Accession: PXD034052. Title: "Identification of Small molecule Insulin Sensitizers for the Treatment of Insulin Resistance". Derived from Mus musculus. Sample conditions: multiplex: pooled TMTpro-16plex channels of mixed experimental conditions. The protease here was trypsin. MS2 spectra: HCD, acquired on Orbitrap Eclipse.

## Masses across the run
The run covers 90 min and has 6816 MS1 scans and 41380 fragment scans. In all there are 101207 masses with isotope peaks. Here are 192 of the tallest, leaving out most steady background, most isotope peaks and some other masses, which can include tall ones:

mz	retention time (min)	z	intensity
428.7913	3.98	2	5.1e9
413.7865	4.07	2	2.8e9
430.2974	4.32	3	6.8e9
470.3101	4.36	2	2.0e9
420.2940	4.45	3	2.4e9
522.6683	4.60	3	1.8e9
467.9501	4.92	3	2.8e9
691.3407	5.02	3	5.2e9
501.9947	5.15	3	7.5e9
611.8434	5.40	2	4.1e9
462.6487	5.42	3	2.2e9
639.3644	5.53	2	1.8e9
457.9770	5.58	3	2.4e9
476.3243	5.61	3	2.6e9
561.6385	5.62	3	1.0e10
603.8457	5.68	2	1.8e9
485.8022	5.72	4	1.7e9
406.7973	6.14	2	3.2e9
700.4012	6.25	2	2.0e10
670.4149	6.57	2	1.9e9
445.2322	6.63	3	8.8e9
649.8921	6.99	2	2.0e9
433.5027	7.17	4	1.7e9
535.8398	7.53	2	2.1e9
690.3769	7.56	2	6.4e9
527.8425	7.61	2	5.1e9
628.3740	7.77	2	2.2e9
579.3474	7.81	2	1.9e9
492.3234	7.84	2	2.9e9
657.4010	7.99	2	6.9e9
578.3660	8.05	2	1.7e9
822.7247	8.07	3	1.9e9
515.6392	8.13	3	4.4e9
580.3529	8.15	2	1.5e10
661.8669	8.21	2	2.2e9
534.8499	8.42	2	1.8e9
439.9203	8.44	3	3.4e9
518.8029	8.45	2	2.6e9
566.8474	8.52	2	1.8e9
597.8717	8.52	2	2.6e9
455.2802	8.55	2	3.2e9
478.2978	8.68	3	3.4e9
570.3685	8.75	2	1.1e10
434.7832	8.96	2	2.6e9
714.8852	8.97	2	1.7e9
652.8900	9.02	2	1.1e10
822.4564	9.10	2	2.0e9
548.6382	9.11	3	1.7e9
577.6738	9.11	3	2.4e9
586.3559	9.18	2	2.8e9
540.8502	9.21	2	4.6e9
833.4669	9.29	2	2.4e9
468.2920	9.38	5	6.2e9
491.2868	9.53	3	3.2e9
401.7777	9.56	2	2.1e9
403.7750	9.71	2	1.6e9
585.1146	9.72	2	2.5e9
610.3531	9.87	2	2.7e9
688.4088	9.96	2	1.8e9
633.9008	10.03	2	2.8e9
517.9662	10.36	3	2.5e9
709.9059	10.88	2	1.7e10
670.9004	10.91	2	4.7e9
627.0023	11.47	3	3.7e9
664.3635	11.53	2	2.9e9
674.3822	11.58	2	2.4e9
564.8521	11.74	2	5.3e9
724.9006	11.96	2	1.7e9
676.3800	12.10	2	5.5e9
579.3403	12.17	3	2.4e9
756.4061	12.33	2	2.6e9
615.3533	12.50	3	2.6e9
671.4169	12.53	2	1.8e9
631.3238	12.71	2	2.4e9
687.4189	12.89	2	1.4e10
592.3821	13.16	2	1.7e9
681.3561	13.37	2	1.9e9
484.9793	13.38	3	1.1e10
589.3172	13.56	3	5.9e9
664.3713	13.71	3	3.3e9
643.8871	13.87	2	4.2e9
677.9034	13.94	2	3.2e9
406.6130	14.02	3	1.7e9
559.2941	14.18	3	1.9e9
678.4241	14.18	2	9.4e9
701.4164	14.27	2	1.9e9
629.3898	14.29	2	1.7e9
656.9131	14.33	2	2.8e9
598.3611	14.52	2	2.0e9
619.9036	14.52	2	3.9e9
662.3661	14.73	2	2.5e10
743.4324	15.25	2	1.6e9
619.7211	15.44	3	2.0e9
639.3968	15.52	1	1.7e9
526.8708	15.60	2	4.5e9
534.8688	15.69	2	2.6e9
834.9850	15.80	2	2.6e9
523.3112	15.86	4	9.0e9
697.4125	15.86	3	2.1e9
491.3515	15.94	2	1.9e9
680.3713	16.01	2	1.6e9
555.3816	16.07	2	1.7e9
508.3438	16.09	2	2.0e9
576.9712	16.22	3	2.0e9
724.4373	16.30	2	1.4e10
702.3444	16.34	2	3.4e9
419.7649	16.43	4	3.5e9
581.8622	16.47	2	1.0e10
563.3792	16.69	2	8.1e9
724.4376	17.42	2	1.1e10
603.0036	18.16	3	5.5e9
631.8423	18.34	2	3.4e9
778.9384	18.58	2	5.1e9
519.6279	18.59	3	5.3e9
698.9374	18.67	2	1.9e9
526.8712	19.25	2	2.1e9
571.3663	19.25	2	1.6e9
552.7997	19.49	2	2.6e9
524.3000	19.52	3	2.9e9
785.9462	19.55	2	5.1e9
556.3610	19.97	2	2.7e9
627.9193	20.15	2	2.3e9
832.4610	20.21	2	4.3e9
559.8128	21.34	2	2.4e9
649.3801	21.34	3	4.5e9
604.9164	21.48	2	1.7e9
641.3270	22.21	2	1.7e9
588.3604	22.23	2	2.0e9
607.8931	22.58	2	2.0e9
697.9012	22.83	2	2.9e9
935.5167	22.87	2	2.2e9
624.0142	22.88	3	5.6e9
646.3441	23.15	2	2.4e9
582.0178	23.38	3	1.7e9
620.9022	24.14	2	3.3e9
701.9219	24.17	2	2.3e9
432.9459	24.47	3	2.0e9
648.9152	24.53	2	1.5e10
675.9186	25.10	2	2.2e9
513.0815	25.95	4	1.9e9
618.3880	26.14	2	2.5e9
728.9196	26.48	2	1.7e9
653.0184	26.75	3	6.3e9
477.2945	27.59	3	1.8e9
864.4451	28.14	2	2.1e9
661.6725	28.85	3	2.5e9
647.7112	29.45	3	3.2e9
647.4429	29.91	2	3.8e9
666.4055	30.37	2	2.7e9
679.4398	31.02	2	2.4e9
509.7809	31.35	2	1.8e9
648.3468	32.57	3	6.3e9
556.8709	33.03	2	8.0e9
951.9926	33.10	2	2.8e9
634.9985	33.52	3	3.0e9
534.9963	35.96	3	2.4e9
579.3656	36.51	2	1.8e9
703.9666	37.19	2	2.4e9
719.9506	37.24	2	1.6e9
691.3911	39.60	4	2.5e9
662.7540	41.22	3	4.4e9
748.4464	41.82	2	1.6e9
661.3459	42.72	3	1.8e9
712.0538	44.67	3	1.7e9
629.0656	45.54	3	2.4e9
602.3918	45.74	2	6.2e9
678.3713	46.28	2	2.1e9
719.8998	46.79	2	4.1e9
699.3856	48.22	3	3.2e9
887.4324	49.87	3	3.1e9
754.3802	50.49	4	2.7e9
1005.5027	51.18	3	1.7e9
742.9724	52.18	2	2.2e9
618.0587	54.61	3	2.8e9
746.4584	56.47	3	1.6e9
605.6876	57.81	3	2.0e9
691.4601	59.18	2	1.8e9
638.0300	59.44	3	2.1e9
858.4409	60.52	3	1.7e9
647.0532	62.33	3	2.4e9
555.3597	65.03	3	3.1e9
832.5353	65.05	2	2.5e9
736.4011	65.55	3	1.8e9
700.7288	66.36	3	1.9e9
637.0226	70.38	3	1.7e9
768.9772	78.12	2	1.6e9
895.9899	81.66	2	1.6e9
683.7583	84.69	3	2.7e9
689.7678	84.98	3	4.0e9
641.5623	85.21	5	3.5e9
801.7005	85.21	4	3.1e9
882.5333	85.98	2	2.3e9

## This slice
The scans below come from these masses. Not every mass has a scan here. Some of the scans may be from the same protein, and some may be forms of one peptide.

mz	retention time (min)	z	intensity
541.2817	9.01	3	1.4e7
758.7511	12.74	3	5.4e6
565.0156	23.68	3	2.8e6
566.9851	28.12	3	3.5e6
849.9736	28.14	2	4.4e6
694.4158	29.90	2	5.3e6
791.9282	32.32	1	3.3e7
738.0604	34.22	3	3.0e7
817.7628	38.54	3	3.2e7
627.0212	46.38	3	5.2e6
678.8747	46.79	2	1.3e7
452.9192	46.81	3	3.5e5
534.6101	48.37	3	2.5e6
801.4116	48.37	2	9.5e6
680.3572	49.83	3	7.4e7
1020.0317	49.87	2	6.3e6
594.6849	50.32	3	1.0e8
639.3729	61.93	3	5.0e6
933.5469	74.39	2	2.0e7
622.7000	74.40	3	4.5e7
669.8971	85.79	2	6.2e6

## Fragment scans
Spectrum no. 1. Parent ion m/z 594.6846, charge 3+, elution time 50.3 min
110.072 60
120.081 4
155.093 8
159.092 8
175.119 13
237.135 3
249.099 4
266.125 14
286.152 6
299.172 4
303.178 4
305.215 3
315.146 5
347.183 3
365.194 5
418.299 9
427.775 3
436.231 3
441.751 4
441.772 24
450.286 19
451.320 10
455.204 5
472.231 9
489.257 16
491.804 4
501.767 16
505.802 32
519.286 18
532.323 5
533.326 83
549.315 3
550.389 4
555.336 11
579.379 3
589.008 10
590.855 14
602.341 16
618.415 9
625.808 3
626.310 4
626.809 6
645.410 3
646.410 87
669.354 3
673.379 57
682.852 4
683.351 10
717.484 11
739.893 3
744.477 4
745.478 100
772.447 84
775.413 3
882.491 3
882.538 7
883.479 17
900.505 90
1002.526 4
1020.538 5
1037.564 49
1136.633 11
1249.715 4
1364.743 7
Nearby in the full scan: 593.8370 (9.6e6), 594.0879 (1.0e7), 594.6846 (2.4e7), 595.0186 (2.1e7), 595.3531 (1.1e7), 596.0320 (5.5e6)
Interpreted peaks: y1 +R 175.119, y2 +Q 303.178, y3 +W 489.257, y4 +I 602.341, y5 +A 673.379, y6 +V 772.447, y7 +Q 900.505, y8 +H 1037.564, y8^2 519.286, y9 +V 1136.633, y10 +I 1249.715, y11 +D 1364.743, b1 +(+304.21)-L 418.299, b2 +D 533.326, b3 +I 646.410, b4 +V 745.478, b5 +H 882.538, b5^2 441.772, b6^2 +Q 505.802, b7^2 +V 555.336, b8^2 +A 590.855, y2-NH3 286.152, y3-NH3 472.231, y7-NH3 883.479, y8-NH3 1020.538, a3 618.415, a4 717.484, p-NH3^3 589.008, internal VH 237.135, internal HQ 266.125, internal QVA 299.172, internal WQ 315.146, internal VHQ 365.194, internal HQVA 436.231, immonium H 110.072, immonium W 159.092, cleaved tag 305.215
Interpretation: (+304.21)-LDIVHQVAIWQR [very strong]

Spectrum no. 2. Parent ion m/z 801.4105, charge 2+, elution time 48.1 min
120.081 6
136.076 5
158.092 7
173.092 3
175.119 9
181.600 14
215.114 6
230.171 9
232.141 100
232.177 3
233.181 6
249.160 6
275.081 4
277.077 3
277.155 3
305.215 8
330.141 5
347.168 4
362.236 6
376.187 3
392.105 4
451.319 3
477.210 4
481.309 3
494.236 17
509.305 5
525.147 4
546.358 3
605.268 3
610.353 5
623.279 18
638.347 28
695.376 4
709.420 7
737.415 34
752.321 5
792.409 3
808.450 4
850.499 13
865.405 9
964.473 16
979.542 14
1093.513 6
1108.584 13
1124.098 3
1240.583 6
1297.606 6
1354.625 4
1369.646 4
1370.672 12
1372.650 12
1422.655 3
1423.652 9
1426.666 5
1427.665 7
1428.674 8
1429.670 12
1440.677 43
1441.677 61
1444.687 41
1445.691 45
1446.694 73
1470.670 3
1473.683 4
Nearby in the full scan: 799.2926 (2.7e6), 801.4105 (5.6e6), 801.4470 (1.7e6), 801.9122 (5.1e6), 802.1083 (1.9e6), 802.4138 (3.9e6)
Interpreted peaks: y1 +R 175.119, y2 +G 232.141, y3 +D 347.168, y4 +F 494.236, y5 +E 623.279, y6 +E 752.321, y7 +I 865.405, y8 +V 964.473, y9 +E 1093.513, y10 +F 1240.583, b1 +(+304.21)-G 362.236, b2 +F 509.305, b3 +E 638.347, b4 +V 737.415, b5 +I 850.499, b6 +E 979.542, b7 +E 1108.584, b9 +FD 1370.672, y1-NH3 158.092, y2-NH3 215.114, y3-NH3 330.141, y4-NH3 477.210, y5-H2O 605.268, a2 481.309, a3 610.353, a4 709.420, p-H2O^2 792.409, internal FEV 376.187, immonium F 120.081, cleaved tag 305.215
Interpretation: (+304.21)-GFEVIEEFDGR [very strong]

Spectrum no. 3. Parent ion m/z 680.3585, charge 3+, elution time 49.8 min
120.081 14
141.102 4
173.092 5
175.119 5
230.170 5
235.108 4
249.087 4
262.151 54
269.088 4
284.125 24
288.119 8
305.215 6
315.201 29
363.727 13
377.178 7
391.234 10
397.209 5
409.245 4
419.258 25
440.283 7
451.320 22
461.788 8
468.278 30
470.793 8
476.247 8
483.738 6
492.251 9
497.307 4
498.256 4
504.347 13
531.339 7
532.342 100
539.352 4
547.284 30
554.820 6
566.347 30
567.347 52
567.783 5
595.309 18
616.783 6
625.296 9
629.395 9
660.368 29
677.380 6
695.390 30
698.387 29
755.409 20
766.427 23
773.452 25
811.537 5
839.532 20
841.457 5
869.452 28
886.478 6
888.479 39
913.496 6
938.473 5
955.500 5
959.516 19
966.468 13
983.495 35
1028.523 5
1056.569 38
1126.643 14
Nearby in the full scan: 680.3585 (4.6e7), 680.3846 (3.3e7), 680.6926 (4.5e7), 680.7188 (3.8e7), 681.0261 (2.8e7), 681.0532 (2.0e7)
Interpreted peaks: y1 +R 175.119, y2 +S 262.151, y3 +D 377.178, y4 +V 476.247, y5 +A 547.284, y6 +L 660.368, y7 +L 773.452, y8 +D 888.479, y9 +A 959.516, y10 +P 1056.569, b1 +(+304.21)-Y 468.278, b2 +V 567.347, b3 +M 698.387, b4 +G 755.409, b5 +N 869.452, b6 +N 983.495, b6-NH3 966.468, a1 440.283, a2 539.352, a5 841.457, a6 955.500, internal PAD 284.125, internal PADL 397.209, cleaved tag 305.215
Interpretation: (+304.21)-YVMGNNPADLLAVDSR [very strong]

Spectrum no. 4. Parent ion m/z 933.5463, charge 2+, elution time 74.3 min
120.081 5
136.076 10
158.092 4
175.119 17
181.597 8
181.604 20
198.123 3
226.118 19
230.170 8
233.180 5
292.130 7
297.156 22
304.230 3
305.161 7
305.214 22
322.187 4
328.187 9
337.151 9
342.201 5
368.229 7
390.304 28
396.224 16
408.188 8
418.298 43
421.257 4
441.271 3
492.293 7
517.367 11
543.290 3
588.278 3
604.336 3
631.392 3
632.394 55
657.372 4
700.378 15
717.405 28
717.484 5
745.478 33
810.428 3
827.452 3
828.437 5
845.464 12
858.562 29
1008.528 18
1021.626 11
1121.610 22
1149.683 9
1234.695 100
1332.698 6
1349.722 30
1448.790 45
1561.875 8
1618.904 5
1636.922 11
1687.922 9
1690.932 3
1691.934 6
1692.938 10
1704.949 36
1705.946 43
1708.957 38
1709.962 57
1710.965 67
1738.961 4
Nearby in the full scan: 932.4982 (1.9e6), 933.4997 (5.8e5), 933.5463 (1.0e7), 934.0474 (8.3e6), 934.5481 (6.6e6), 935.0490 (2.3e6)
Interpreted peaks: y1 +R 175.119, y2 +F 322.187, y3 +V 421.257, y4 +A 492.293, y6 +PQ 717.405, y7 +Q 845.464, y8 +Y 1008.528, y9 +I 1121.610, y10 +I 1234.695, y11 +D 1349.722, y12 +V 1448.790, b1 +(+304.21)-I 418.298, b2 +V 517.367, b3 +D 632.394, b4 +I 745.478, b5 +I 858.562, b6 +Y 1021.626, b7 +Q 1149.683, y1-NH3 158.092, y2-NH3 305.161, y6-NH3 700.378, y7-NH3 828.437, y11-NH3 1332.698, a1 390.304, a4 717.484, internal QP-CO 198.123, internal QP 226.118, internal YQ 292.130, internal PQA 297.156, internal VDI 328.187, internal DII 342.201, internal PQAV 396.224, internal VDII 441.271, internal PQAVF 543.290, immonium F 120.081, immonium Y 136.076, cleaved tag 305.214
Interpretation: (+304.21)-IVDIIYQPQAVFR [very strong]

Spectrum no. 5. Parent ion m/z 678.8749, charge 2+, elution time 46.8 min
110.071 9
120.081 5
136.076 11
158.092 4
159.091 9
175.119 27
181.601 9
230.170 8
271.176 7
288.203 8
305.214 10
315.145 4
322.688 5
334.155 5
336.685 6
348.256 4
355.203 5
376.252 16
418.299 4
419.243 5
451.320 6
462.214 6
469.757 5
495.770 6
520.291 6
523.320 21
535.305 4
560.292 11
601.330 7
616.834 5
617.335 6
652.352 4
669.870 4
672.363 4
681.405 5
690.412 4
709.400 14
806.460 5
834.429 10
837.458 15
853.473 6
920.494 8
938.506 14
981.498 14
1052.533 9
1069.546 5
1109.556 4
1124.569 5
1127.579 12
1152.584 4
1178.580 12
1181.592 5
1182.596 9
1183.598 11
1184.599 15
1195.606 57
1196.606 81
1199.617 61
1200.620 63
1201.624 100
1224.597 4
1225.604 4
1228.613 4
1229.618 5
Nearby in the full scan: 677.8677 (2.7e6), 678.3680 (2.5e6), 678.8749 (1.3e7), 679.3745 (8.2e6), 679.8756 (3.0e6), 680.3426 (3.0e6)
Interpreted peaks: y1 +R 175.119, y2 +I 288.203, y3 +M 419.243, y4 +T 520.291, y6 +WQ 834.429, y7 +F 981.498, b1 +(+304.21)-A 376.252, b2 +F 523.320, b3 +W 709.400, b4 +Q 837.458, b5 +T 938.506, b6 +M 1069.546, y1-NH3 158.092, y2-NH3 271.176, b5-H2O 920.494, a1 348.256, a3 681.405, p-H2O^2 669.870, internal FWQ 462.214, immonium F 120.081, immonium W 159.091, cleaved tag 305.214
Interpretation: (+304.21)-AFWQTMIR [very strong]

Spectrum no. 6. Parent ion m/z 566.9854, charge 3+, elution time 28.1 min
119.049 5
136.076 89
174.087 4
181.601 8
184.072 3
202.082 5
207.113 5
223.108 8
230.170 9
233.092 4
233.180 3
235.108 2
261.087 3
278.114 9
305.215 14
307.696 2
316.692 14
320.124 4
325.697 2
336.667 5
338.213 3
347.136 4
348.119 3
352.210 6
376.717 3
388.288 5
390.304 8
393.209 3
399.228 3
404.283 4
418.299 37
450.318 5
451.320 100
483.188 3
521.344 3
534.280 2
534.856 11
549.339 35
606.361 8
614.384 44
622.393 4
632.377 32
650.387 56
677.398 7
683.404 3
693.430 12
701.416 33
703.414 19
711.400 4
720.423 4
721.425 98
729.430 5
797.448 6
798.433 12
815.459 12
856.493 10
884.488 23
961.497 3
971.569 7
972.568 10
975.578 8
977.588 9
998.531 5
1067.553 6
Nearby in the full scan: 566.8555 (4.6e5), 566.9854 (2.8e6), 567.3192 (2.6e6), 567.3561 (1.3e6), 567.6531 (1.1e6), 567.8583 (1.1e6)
Interpreted peaks: y1 +K(+304.21) 451.320, y2 +Y 614.384, y2^2 307.696, y3 +S 701.416, y4 +N 815.459, b1 +(+304.21)-L 418.299, b2 +M 549.339, b3 +T 650.387, b4 +A 721.425, b5 +Y 884.488, b6 +N 998.531, y3-H2O 683.404, y4-H2O 797.448, y4-NH3 798.433, y4-H2O^2 399.228, y5-NH3 961.497, b3-H2O 632.377, b4-H2O 703.414, b7-H2O 1067.553, a1 390.304, a2 521.344, a3 622.393, a4 693.430, a5 856.493, internal NS-CO 174.087, internal NS-H2O 184.072, internal NS 202.082, internal AY-CO 207.113, internal AY 235.108, internal YN 278.114, immonium Y 136.076, cleaved tag 305.215
Interpretation: (+304.21)-LMTAYNSYK(+304.21) [very strong]

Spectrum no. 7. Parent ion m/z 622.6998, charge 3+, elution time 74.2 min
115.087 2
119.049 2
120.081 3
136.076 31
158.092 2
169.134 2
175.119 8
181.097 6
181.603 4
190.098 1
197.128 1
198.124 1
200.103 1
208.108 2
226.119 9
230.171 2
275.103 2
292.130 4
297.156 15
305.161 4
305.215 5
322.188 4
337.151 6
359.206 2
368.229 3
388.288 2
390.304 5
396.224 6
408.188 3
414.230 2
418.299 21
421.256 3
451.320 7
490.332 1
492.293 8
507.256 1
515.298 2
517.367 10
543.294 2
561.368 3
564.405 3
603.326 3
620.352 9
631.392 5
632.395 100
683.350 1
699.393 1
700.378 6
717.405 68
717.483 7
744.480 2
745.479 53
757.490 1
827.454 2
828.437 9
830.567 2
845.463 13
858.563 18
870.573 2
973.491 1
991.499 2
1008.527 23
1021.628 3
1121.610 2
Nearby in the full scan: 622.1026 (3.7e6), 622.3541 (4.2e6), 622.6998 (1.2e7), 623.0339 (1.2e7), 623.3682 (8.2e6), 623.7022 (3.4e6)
The same neutral mass as scan 4, in a different charge state and at about the same time. The peaks in common include scan 4's y1, y2, y3, y4, y6, y7, y8 and y9.
Interpreted peaks: y1 +R 175.119, y2 +F 322.188, y3 +V 421.256, y4 +A 492.293, y5 +Q 620.352, y6 +P 717.405, y6^2 359.206, y7 +Q 845.463, y8 +Y 1008.527, y9 +I 1121.610, b1 +(+304.21)-I 418.299, b2 +V 517.367, b3 +D 632.395, b4 +I 745.479, b5 +I 858.563, b6 +Y 1021.628, y1-NH3 158.092, y2-NH3 305.161, y5-NH3 603.326, y6-NH3 700.378, y7-NH3 828.437, y8-NH3 991.499, a1 390.304, a4 717.483, a5 830.567, internal QP-CO 198.124, internal QA 200.103, internal QP 226.119, internal YQ 292.130, internal PQA 297.156, internal PQAV 396.224, internal PQAVF 543.294, immonium F 120.081, immonium Y 136.076, cleaved tag 305.215
Interpretation: (+304.21)-IVDIIYQPQAVFR [very strong]

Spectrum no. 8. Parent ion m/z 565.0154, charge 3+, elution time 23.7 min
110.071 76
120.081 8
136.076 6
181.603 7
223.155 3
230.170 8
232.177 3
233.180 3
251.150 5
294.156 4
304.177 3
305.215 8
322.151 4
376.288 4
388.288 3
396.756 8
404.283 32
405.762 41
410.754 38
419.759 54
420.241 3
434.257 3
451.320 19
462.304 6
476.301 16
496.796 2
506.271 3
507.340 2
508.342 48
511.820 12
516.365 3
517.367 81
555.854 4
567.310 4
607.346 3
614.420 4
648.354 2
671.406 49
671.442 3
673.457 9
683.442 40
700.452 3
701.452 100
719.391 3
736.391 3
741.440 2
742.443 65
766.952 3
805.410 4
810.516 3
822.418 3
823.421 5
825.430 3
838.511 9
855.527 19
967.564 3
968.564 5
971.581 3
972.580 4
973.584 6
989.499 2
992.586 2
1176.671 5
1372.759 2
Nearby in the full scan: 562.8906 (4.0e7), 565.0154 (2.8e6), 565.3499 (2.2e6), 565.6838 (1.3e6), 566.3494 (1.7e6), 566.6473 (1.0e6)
Interpreted peaks: no ion series assigned
Interpretation: no reliable match

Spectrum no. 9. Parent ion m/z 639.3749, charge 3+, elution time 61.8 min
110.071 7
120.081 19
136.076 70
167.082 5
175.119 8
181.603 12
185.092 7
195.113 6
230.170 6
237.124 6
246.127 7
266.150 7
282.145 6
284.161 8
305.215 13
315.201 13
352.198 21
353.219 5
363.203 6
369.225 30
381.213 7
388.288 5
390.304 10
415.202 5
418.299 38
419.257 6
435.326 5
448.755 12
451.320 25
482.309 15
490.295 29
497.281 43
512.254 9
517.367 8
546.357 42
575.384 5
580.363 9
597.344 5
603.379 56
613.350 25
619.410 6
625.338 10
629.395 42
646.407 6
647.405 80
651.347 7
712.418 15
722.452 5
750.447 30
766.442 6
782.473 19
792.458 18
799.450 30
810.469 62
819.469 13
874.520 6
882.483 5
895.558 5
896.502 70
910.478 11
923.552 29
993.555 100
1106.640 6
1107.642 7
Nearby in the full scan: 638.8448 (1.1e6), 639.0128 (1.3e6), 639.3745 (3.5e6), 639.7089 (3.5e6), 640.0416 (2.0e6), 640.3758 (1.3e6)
Interpreted peaks: y1 +R 175.119, y3 +PP 369.225, y4 +L 482.309, y5 +M 613.350, y6 +V 712.418, y7 +S 799.450, y8 +P 896.502, y8^2 448.755, y9 +P 993.555, y9^2 497.281, y10 +L 1106.640, b1 +(+304.21)-L 418.299, b2 +Q 546.357, b3 +T 647.405, b4 +Y 810.469, b5 +L 923.552, y3-NH3 352.198, b3-H2O 629.395, b4-H2O 792.458, a1 390.304, a3 619.410, a4 782.473, a5 895.558, internal PS-H2O 167.082, internal PS 185.092, internal PP 195.113, internal PSV-H2O 266.150, internal PPS 282.145, internal PSV 284.161, internal PPSV 381.213, internal PSVM 415.202, internal PPSVM 512.254, internal PPSVML 625.338, immonium Y 136.076, cleaved tag 305.215, y10+i 1107.642
Interpretation: (+304.21)-LQTYLPPSVMLPPR [very strong]

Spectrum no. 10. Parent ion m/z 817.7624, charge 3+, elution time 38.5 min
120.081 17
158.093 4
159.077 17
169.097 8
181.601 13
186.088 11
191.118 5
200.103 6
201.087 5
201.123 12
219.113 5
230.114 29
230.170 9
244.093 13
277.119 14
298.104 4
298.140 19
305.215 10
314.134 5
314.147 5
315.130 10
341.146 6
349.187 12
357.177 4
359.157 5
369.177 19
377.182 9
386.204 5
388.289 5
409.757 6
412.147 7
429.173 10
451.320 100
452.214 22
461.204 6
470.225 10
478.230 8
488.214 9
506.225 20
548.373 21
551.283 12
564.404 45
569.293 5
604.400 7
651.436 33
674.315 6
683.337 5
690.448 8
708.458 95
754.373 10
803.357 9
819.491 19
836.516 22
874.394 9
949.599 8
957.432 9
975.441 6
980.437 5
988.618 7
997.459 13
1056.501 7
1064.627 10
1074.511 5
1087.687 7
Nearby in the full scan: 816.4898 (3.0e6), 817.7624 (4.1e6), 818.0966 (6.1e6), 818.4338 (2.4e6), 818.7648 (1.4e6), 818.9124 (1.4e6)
Interpreted peaks: y1 +K(+304.21) 451.320, y2 +L 564.404, y3 +S 651.436, y4 +G 708.458, y5 +Q 836.516, y6 +L 949.599, y7 +D 1064.627, b2 +TG 159.077, b3 +A 230.114, b4 +F 377.182, b5 +E 506.225, b7 +PA 674.315, b8 +E 803.357, b9 +A 874.394, b10 +T 975.441, b11 +V 1074.511, y4-H2O 690.448, y5-NH3 819.491, y5-H2O^2 409.757, b5-H2O 488.214, b10-H2O 957.432, b11-H2O 1056.501, a4 349.187, a5 478.230, internal NA-CO 158.093, internal PA 169.097, internal NA 186.088, internal AF-CO 191.118, internal AQ 200.103, internal AE 201.087, internal TV 201.123, internal AF 219.113, internal QD 244.093, internal FE 277.119, internal EPA 298.140, internal NAQ 314.147, internal AQD 315.130, internal QDL 357.177, internal PAEA 369.177, internal ATVN 386.204, internal NAQD 429.173, internal PAEAT 470.225, internal PAEATV 569.293, immonium F 120.081, cleaved tag 305.215
Interpretation: TGAFEPAEATVNAQDLQGSLK(+304.21) [very strong]

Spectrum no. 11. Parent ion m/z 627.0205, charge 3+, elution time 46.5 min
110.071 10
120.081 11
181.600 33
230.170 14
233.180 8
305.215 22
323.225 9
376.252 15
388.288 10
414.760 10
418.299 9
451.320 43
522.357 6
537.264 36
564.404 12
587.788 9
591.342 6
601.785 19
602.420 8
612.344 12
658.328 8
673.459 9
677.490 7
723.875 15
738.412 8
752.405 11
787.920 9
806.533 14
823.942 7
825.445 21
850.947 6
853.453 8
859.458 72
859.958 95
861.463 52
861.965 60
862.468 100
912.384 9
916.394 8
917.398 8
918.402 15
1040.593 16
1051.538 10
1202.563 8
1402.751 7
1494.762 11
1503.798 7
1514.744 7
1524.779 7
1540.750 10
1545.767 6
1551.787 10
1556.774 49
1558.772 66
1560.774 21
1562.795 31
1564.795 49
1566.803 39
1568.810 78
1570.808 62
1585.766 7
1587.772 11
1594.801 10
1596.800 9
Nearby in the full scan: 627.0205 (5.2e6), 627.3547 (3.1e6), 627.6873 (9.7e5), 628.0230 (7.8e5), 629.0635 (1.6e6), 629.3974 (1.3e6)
Interpreted peaks: y1 +K(+304.21) 451.320, y2 +L 564.404, y3 +L 677.490, y4 +E 806.533, y6 +PD(+21.98) 1040.593, y10 1402.751, y11 +T 1503.798, y11^2 752.405, b1 +(+304.21)-A 376.252, b4 +TGG 591.342, b5 +F 738.412, b9 1202.563, immonium F 120.081, cleaved tag 305.215
Interpretation: (+304.21)-ATGGFTPDELLK(+304.21) with a sodium ion in place of a proton (+21.982 Da); the site is not settled [weak]

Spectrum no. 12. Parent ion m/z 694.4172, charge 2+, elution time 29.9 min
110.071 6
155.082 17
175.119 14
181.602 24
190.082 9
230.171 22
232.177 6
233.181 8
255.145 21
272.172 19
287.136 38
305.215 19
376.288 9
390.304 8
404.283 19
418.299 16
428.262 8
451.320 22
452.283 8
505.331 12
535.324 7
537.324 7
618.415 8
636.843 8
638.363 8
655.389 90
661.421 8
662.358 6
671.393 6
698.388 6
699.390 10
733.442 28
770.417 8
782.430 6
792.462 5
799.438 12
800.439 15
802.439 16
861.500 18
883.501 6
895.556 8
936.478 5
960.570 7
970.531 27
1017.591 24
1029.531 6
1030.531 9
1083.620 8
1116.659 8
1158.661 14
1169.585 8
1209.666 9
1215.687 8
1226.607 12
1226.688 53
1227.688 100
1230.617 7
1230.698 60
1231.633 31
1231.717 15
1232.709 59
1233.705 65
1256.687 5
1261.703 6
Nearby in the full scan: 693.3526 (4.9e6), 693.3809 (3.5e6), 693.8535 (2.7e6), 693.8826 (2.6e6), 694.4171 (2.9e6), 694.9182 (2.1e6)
Interpreted peaks: y1 +R 175.119, y2 +P 272.172, y4 +GV 428.262, y6 +QV 655.389, y7 +D 770.417, y8 +I 883.501, y9 +S 970.531, b1 +(+304.21)-L 418.299, b2 +S 505.331, b3 +I 618.415, b4 +D 733.442, b5 +Q 861.500, b6 +V 960.570, b7 +G 1017.591, b8 +V 1116.659, y2-NH3 255.145, y6-NH3 638.363, a1 390.304, cleaved tag 305.215
Interpretation: (+304.21)-LSIDQVGVPR [very strong]

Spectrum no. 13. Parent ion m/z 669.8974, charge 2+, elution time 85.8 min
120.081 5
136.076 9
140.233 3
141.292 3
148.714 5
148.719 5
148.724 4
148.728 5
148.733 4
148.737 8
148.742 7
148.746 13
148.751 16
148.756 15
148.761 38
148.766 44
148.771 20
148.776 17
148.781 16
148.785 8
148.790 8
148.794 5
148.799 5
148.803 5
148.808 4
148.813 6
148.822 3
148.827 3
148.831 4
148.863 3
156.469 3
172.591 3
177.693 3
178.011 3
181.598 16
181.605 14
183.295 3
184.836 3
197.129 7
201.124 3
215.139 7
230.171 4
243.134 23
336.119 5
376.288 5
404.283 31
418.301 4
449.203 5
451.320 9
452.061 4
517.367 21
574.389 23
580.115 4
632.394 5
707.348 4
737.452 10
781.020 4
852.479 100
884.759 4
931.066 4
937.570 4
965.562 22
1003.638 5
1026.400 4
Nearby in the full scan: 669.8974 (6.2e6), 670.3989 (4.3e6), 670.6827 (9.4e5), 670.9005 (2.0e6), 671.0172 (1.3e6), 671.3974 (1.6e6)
Interpreted peaks: b1 +(+304.21)-V 404.283, b2 +L 517.367, b3 +G 574.389, b4 +Y 737.452, b5 +D 852.479, b6 +L 965.562, y2-H2O 243.134, a1 376.288, a6 937.570, internal GYD 336.119, internal LGYD 449.203, immonium Y 136.076
Interpretation: (+304.21)-VLGYDLLEL [very strong]

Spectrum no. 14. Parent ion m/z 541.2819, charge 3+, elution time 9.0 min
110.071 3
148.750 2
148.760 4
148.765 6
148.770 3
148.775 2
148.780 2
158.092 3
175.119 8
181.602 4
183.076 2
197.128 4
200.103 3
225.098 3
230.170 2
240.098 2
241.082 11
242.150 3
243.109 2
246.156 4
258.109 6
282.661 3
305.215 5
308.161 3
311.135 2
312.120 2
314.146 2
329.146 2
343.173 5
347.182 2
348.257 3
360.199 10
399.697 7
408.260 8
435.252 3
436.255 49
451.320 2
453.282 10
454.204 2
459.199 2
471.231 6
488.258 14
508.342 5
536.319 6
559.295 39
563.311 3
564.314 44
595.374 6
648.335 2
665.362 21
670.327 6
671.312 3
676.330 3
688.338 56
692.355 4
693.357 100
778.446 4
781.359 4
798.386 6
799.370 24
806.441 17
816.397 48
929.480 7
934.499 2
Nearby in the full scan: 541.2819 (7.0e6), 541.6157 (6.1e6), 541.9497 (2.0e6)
Interpreted peaks: y1 +R 175.119, y2 +A 246.156, y3 +N 360.199, y4 +Q 488.258, y5 +A 559.295, y6 +E 688.338, y7 +Q 816.397, y8 +L 929.480, b1 +(+304.21)-M 436.255, b2 +Q 564.314, b3 +E 693.357, b4 +L 806.441, b5 +Q 934.499, y1-NH3 158.092, y3-NH3 343.173, y4-NH3 471.231, y6-H2O 670.327, y6-NH3 671.312, y7-H2O 798.386, y7-NH3 799.370, y7-H2O^2 399.697, b3-NH3 676.330, a1 408.260, a2 536.319, a3 665.362, a4 778.446, internal AQ 200.103, internal QE-H2O 240.098, internal LQ 242.150, internal QN 243.109, internal QE 258.109, internal QEA-H2O 311.135, internal AQN 314.146, internal QEA 329.146, cleaved tag 305.215
Interpretation: (+304.21)-MQELQEAQNAR [very strong]

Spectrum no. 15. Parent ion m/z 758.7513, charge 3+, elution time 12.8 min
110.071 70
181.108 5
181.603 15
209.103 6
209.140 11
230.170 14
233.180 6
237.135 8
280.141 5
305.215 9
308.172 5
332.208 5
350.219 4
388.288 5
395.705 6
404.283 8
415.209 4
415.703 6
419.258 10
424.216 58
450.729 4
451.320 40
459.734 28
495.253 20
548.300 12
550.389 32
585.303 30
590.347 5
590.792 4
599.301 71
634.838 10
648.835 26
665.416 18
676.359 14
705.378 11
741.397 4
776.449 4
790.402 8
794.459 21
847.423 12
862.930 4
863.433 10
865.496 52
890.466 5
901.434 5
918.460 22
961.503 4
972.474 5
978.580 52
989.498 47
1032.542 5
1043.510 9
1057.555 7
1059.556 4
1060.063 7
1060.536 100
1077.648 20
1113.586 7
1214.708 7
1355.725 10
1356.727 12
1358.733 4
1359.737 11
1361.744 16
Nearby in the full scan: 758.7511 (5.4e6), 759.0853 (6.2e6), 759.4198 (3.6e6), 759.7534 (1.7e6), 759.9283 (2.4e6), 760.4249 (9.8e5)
Interpreted peaks: y1 +K(+304.21) 451.320, y2 +V 550.389, y3 +D 665.416, y4 +E 794.459, y5 +A 865.496, y6 +I 978.580, y7 +V 1077.648, y8 +H 1214.708, b1 +(+304.21)-N 419.258, b2 +E 548.300, b3 +Q 676.359, b4 +N 790.402, b5 +G 847.423, b6 +A 918.460, b7 +A 989.498, b8 +A 1060.536, b9^2 +H 599.301, b10^2 +V 648.835, b11^2 +I 705.378, b14^2 +AED 862.930, y4-H2O 776.449, b6-NH3 901.434, b7-NH3 972.474, b8-NH3 1043.510, b9-NH3^2 590.792, a6 890.466, a7 961.503, a8 1032.542, internal AH-CO 181.108, internal AH 209.103, internal HV-CO 209.140, internal HV 237.135, internal AAH 280.141, internal AHV 308.172, internal HVI 350.219, immonium H 110.071, cleaved tag 305.215
Interpretation: (+304.21)-NEQNGAAAHVIAEDVK(+304.21) [very strong]

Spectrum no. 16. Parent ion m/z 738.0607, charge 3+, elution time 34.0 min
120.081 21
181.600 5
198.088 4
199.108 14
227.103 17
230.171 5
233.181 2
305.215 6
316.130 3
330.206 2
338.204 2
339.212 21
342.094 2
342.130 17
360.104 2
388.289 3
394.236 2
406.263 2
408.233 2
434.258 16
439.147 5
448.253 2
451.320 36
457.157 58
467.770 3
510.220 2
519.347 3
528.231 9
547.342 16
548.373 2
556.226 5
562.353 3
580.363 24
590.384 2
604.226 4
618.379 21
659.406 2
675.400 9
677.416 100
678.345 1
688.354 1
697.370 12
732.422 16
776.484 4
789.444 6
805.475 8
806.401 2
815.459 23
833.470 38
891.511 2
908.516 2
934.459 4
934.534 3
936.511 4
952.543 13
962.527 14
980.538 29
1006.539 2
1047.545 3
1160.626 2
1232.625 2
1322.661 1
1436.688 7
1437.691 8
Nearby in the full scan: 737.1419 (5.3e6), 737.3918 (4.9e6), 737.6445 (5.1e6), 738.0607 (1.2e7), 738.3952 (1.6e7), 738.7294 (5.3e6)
Interpreted peaks: y1 +K(+304.21) 451.320, y2 +E 580.363, y3 +P 677.416, y3^2 339.212, y4 +V 776.484, y5 +D 891.511, y6 +D 1006.539, y8 +PE 1232.625, b1 +(+304.21)-E 434.258, b2 +L 547.342, b3 +A 618.379, b4 +G 675.400, b5 +G 732.422, b6 +T 833.470, b7 +F 980.538, b11 1436.688, y2-H2O 562.353, y3-H2O 659.406, y3-H2O^2 330.206, b6-H2O 815.459, b7-H2O 962.527, a1 406.263, a2 519.347, a3 590.384, a6 805.475, a7 952.543, internal PE-CO 199.108, internal PE 227.103, internal EDD-H2O 342.094, internal PED 342.130, internal EDD 360.104, internal PEDD 457.157, internal PEDDV 556.226, immonium F 120.081, cleaved tag 305.215, b11+i 1437.691
Interpretation: (+304.21)-ELAGGTFPEDDVPEK(+304.21) [very strong]

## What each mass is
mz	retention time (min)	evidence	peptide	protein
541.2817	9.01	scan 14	(+304.21)-MQELQEAQNAR	Tjp2
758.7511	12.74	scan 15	(+304.21)-NEQNGAAAHVIAEDVK(+304.21)	Polr2a
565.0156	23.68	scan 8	not assigned	-
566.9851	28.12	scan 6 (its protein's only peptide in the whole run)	(+304.21)-LMTAYNSYK(+304.21)	Sel1l (rests on one peptide)
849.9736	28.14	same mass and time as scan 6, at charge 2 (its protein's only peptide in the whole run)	(+304.21)-LMTAYNSYK(+304.21)	Sel1l (rests on one peptide)
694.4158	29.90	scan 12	(+304.21)-LSIDQVGVPR	Polr2a
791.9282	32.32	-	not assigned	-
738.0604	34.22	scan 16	(+304.21)-ELAGGTFPEDDVPEK(+304.21)	Rrp1
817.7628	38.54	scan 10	TGAFEPAEATVNAQDLQGSLK(+304.21)	Nle1
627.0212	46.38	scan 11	(+304.21)-ATGGFTPDELLK(+304.21) + a sodium ion in place of a proton (+21.982 Da) (site open) (only a guess)	Rrp1, if the peptide is right
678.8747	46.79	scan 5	(+304.21)-AFWQTMIR	Rrp1
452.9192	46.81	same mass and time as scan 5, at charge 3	(+304.21)-AFWQTMIR	Rrp1
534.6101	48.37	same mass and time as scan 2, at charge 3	(+304.21)-GFEVIEEFDGR	Tjp2
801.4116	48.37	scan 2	(+304.21)-GFEVIEEFDGR	Tjp2
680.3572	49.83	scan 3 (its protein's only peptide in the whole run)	(+304.21)-YVMGNNPADLLAVDSR	DSG1 of Homo sapiens, a contaminant (rests on one peptide)
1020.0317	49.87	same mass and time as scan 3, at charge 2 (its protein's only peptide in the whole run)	(+304.21)-YVMGNNPADLLAVDSR	DSG1 of Homo sapiens, a contaminant (rests on one peptide)
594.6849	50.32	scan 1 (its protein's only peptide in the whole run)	(+304.21)-LDIVHQVAIWQR	Mrpl4 (rests on one peptide)
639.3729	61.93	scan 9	(+304.21)-LQTYLPPSVMLPPR	Wdr26
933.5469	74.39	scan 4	(+304.21)-IVDIIYQPQAVFR	Nle1
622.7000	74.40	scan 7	(+304.21)-IVDIIYQPQAVFR	Nle1
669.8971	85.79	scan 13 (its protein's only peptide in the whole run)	(+304.21)-VLGYDLLEL	Mcat (rests on one peptide)

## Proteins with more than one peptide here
- Scans 2 and 14: 2 peptides of Tight junction protein 2 (Tjp2, Q9Z0U1). These scans cover residues 116-126 and 1074-1084 of its 1167 residues.
- Scans 4, 7 and 10: 2 peptides of Notchless protein homolog 1 (Nle1, Q8VEJ4). These scans cover residues 87-99 and 303-323 of its 485 residues.
- Scans 5 and 16: 2 peptides of Ribosomal RNA processing protein 1 homolog A (Rrp1, P56183). These scans cover residues 98-105 and 389-403 of its 494 residues. Scan 11 may belong here too.
- Scans 12 and 15: 2 peptides of DNA-directed RNA polymerase II subunit RPB1 (Polr2a, P08775). These scans cover residues 293-308 and 373-382 of its 1970 residues.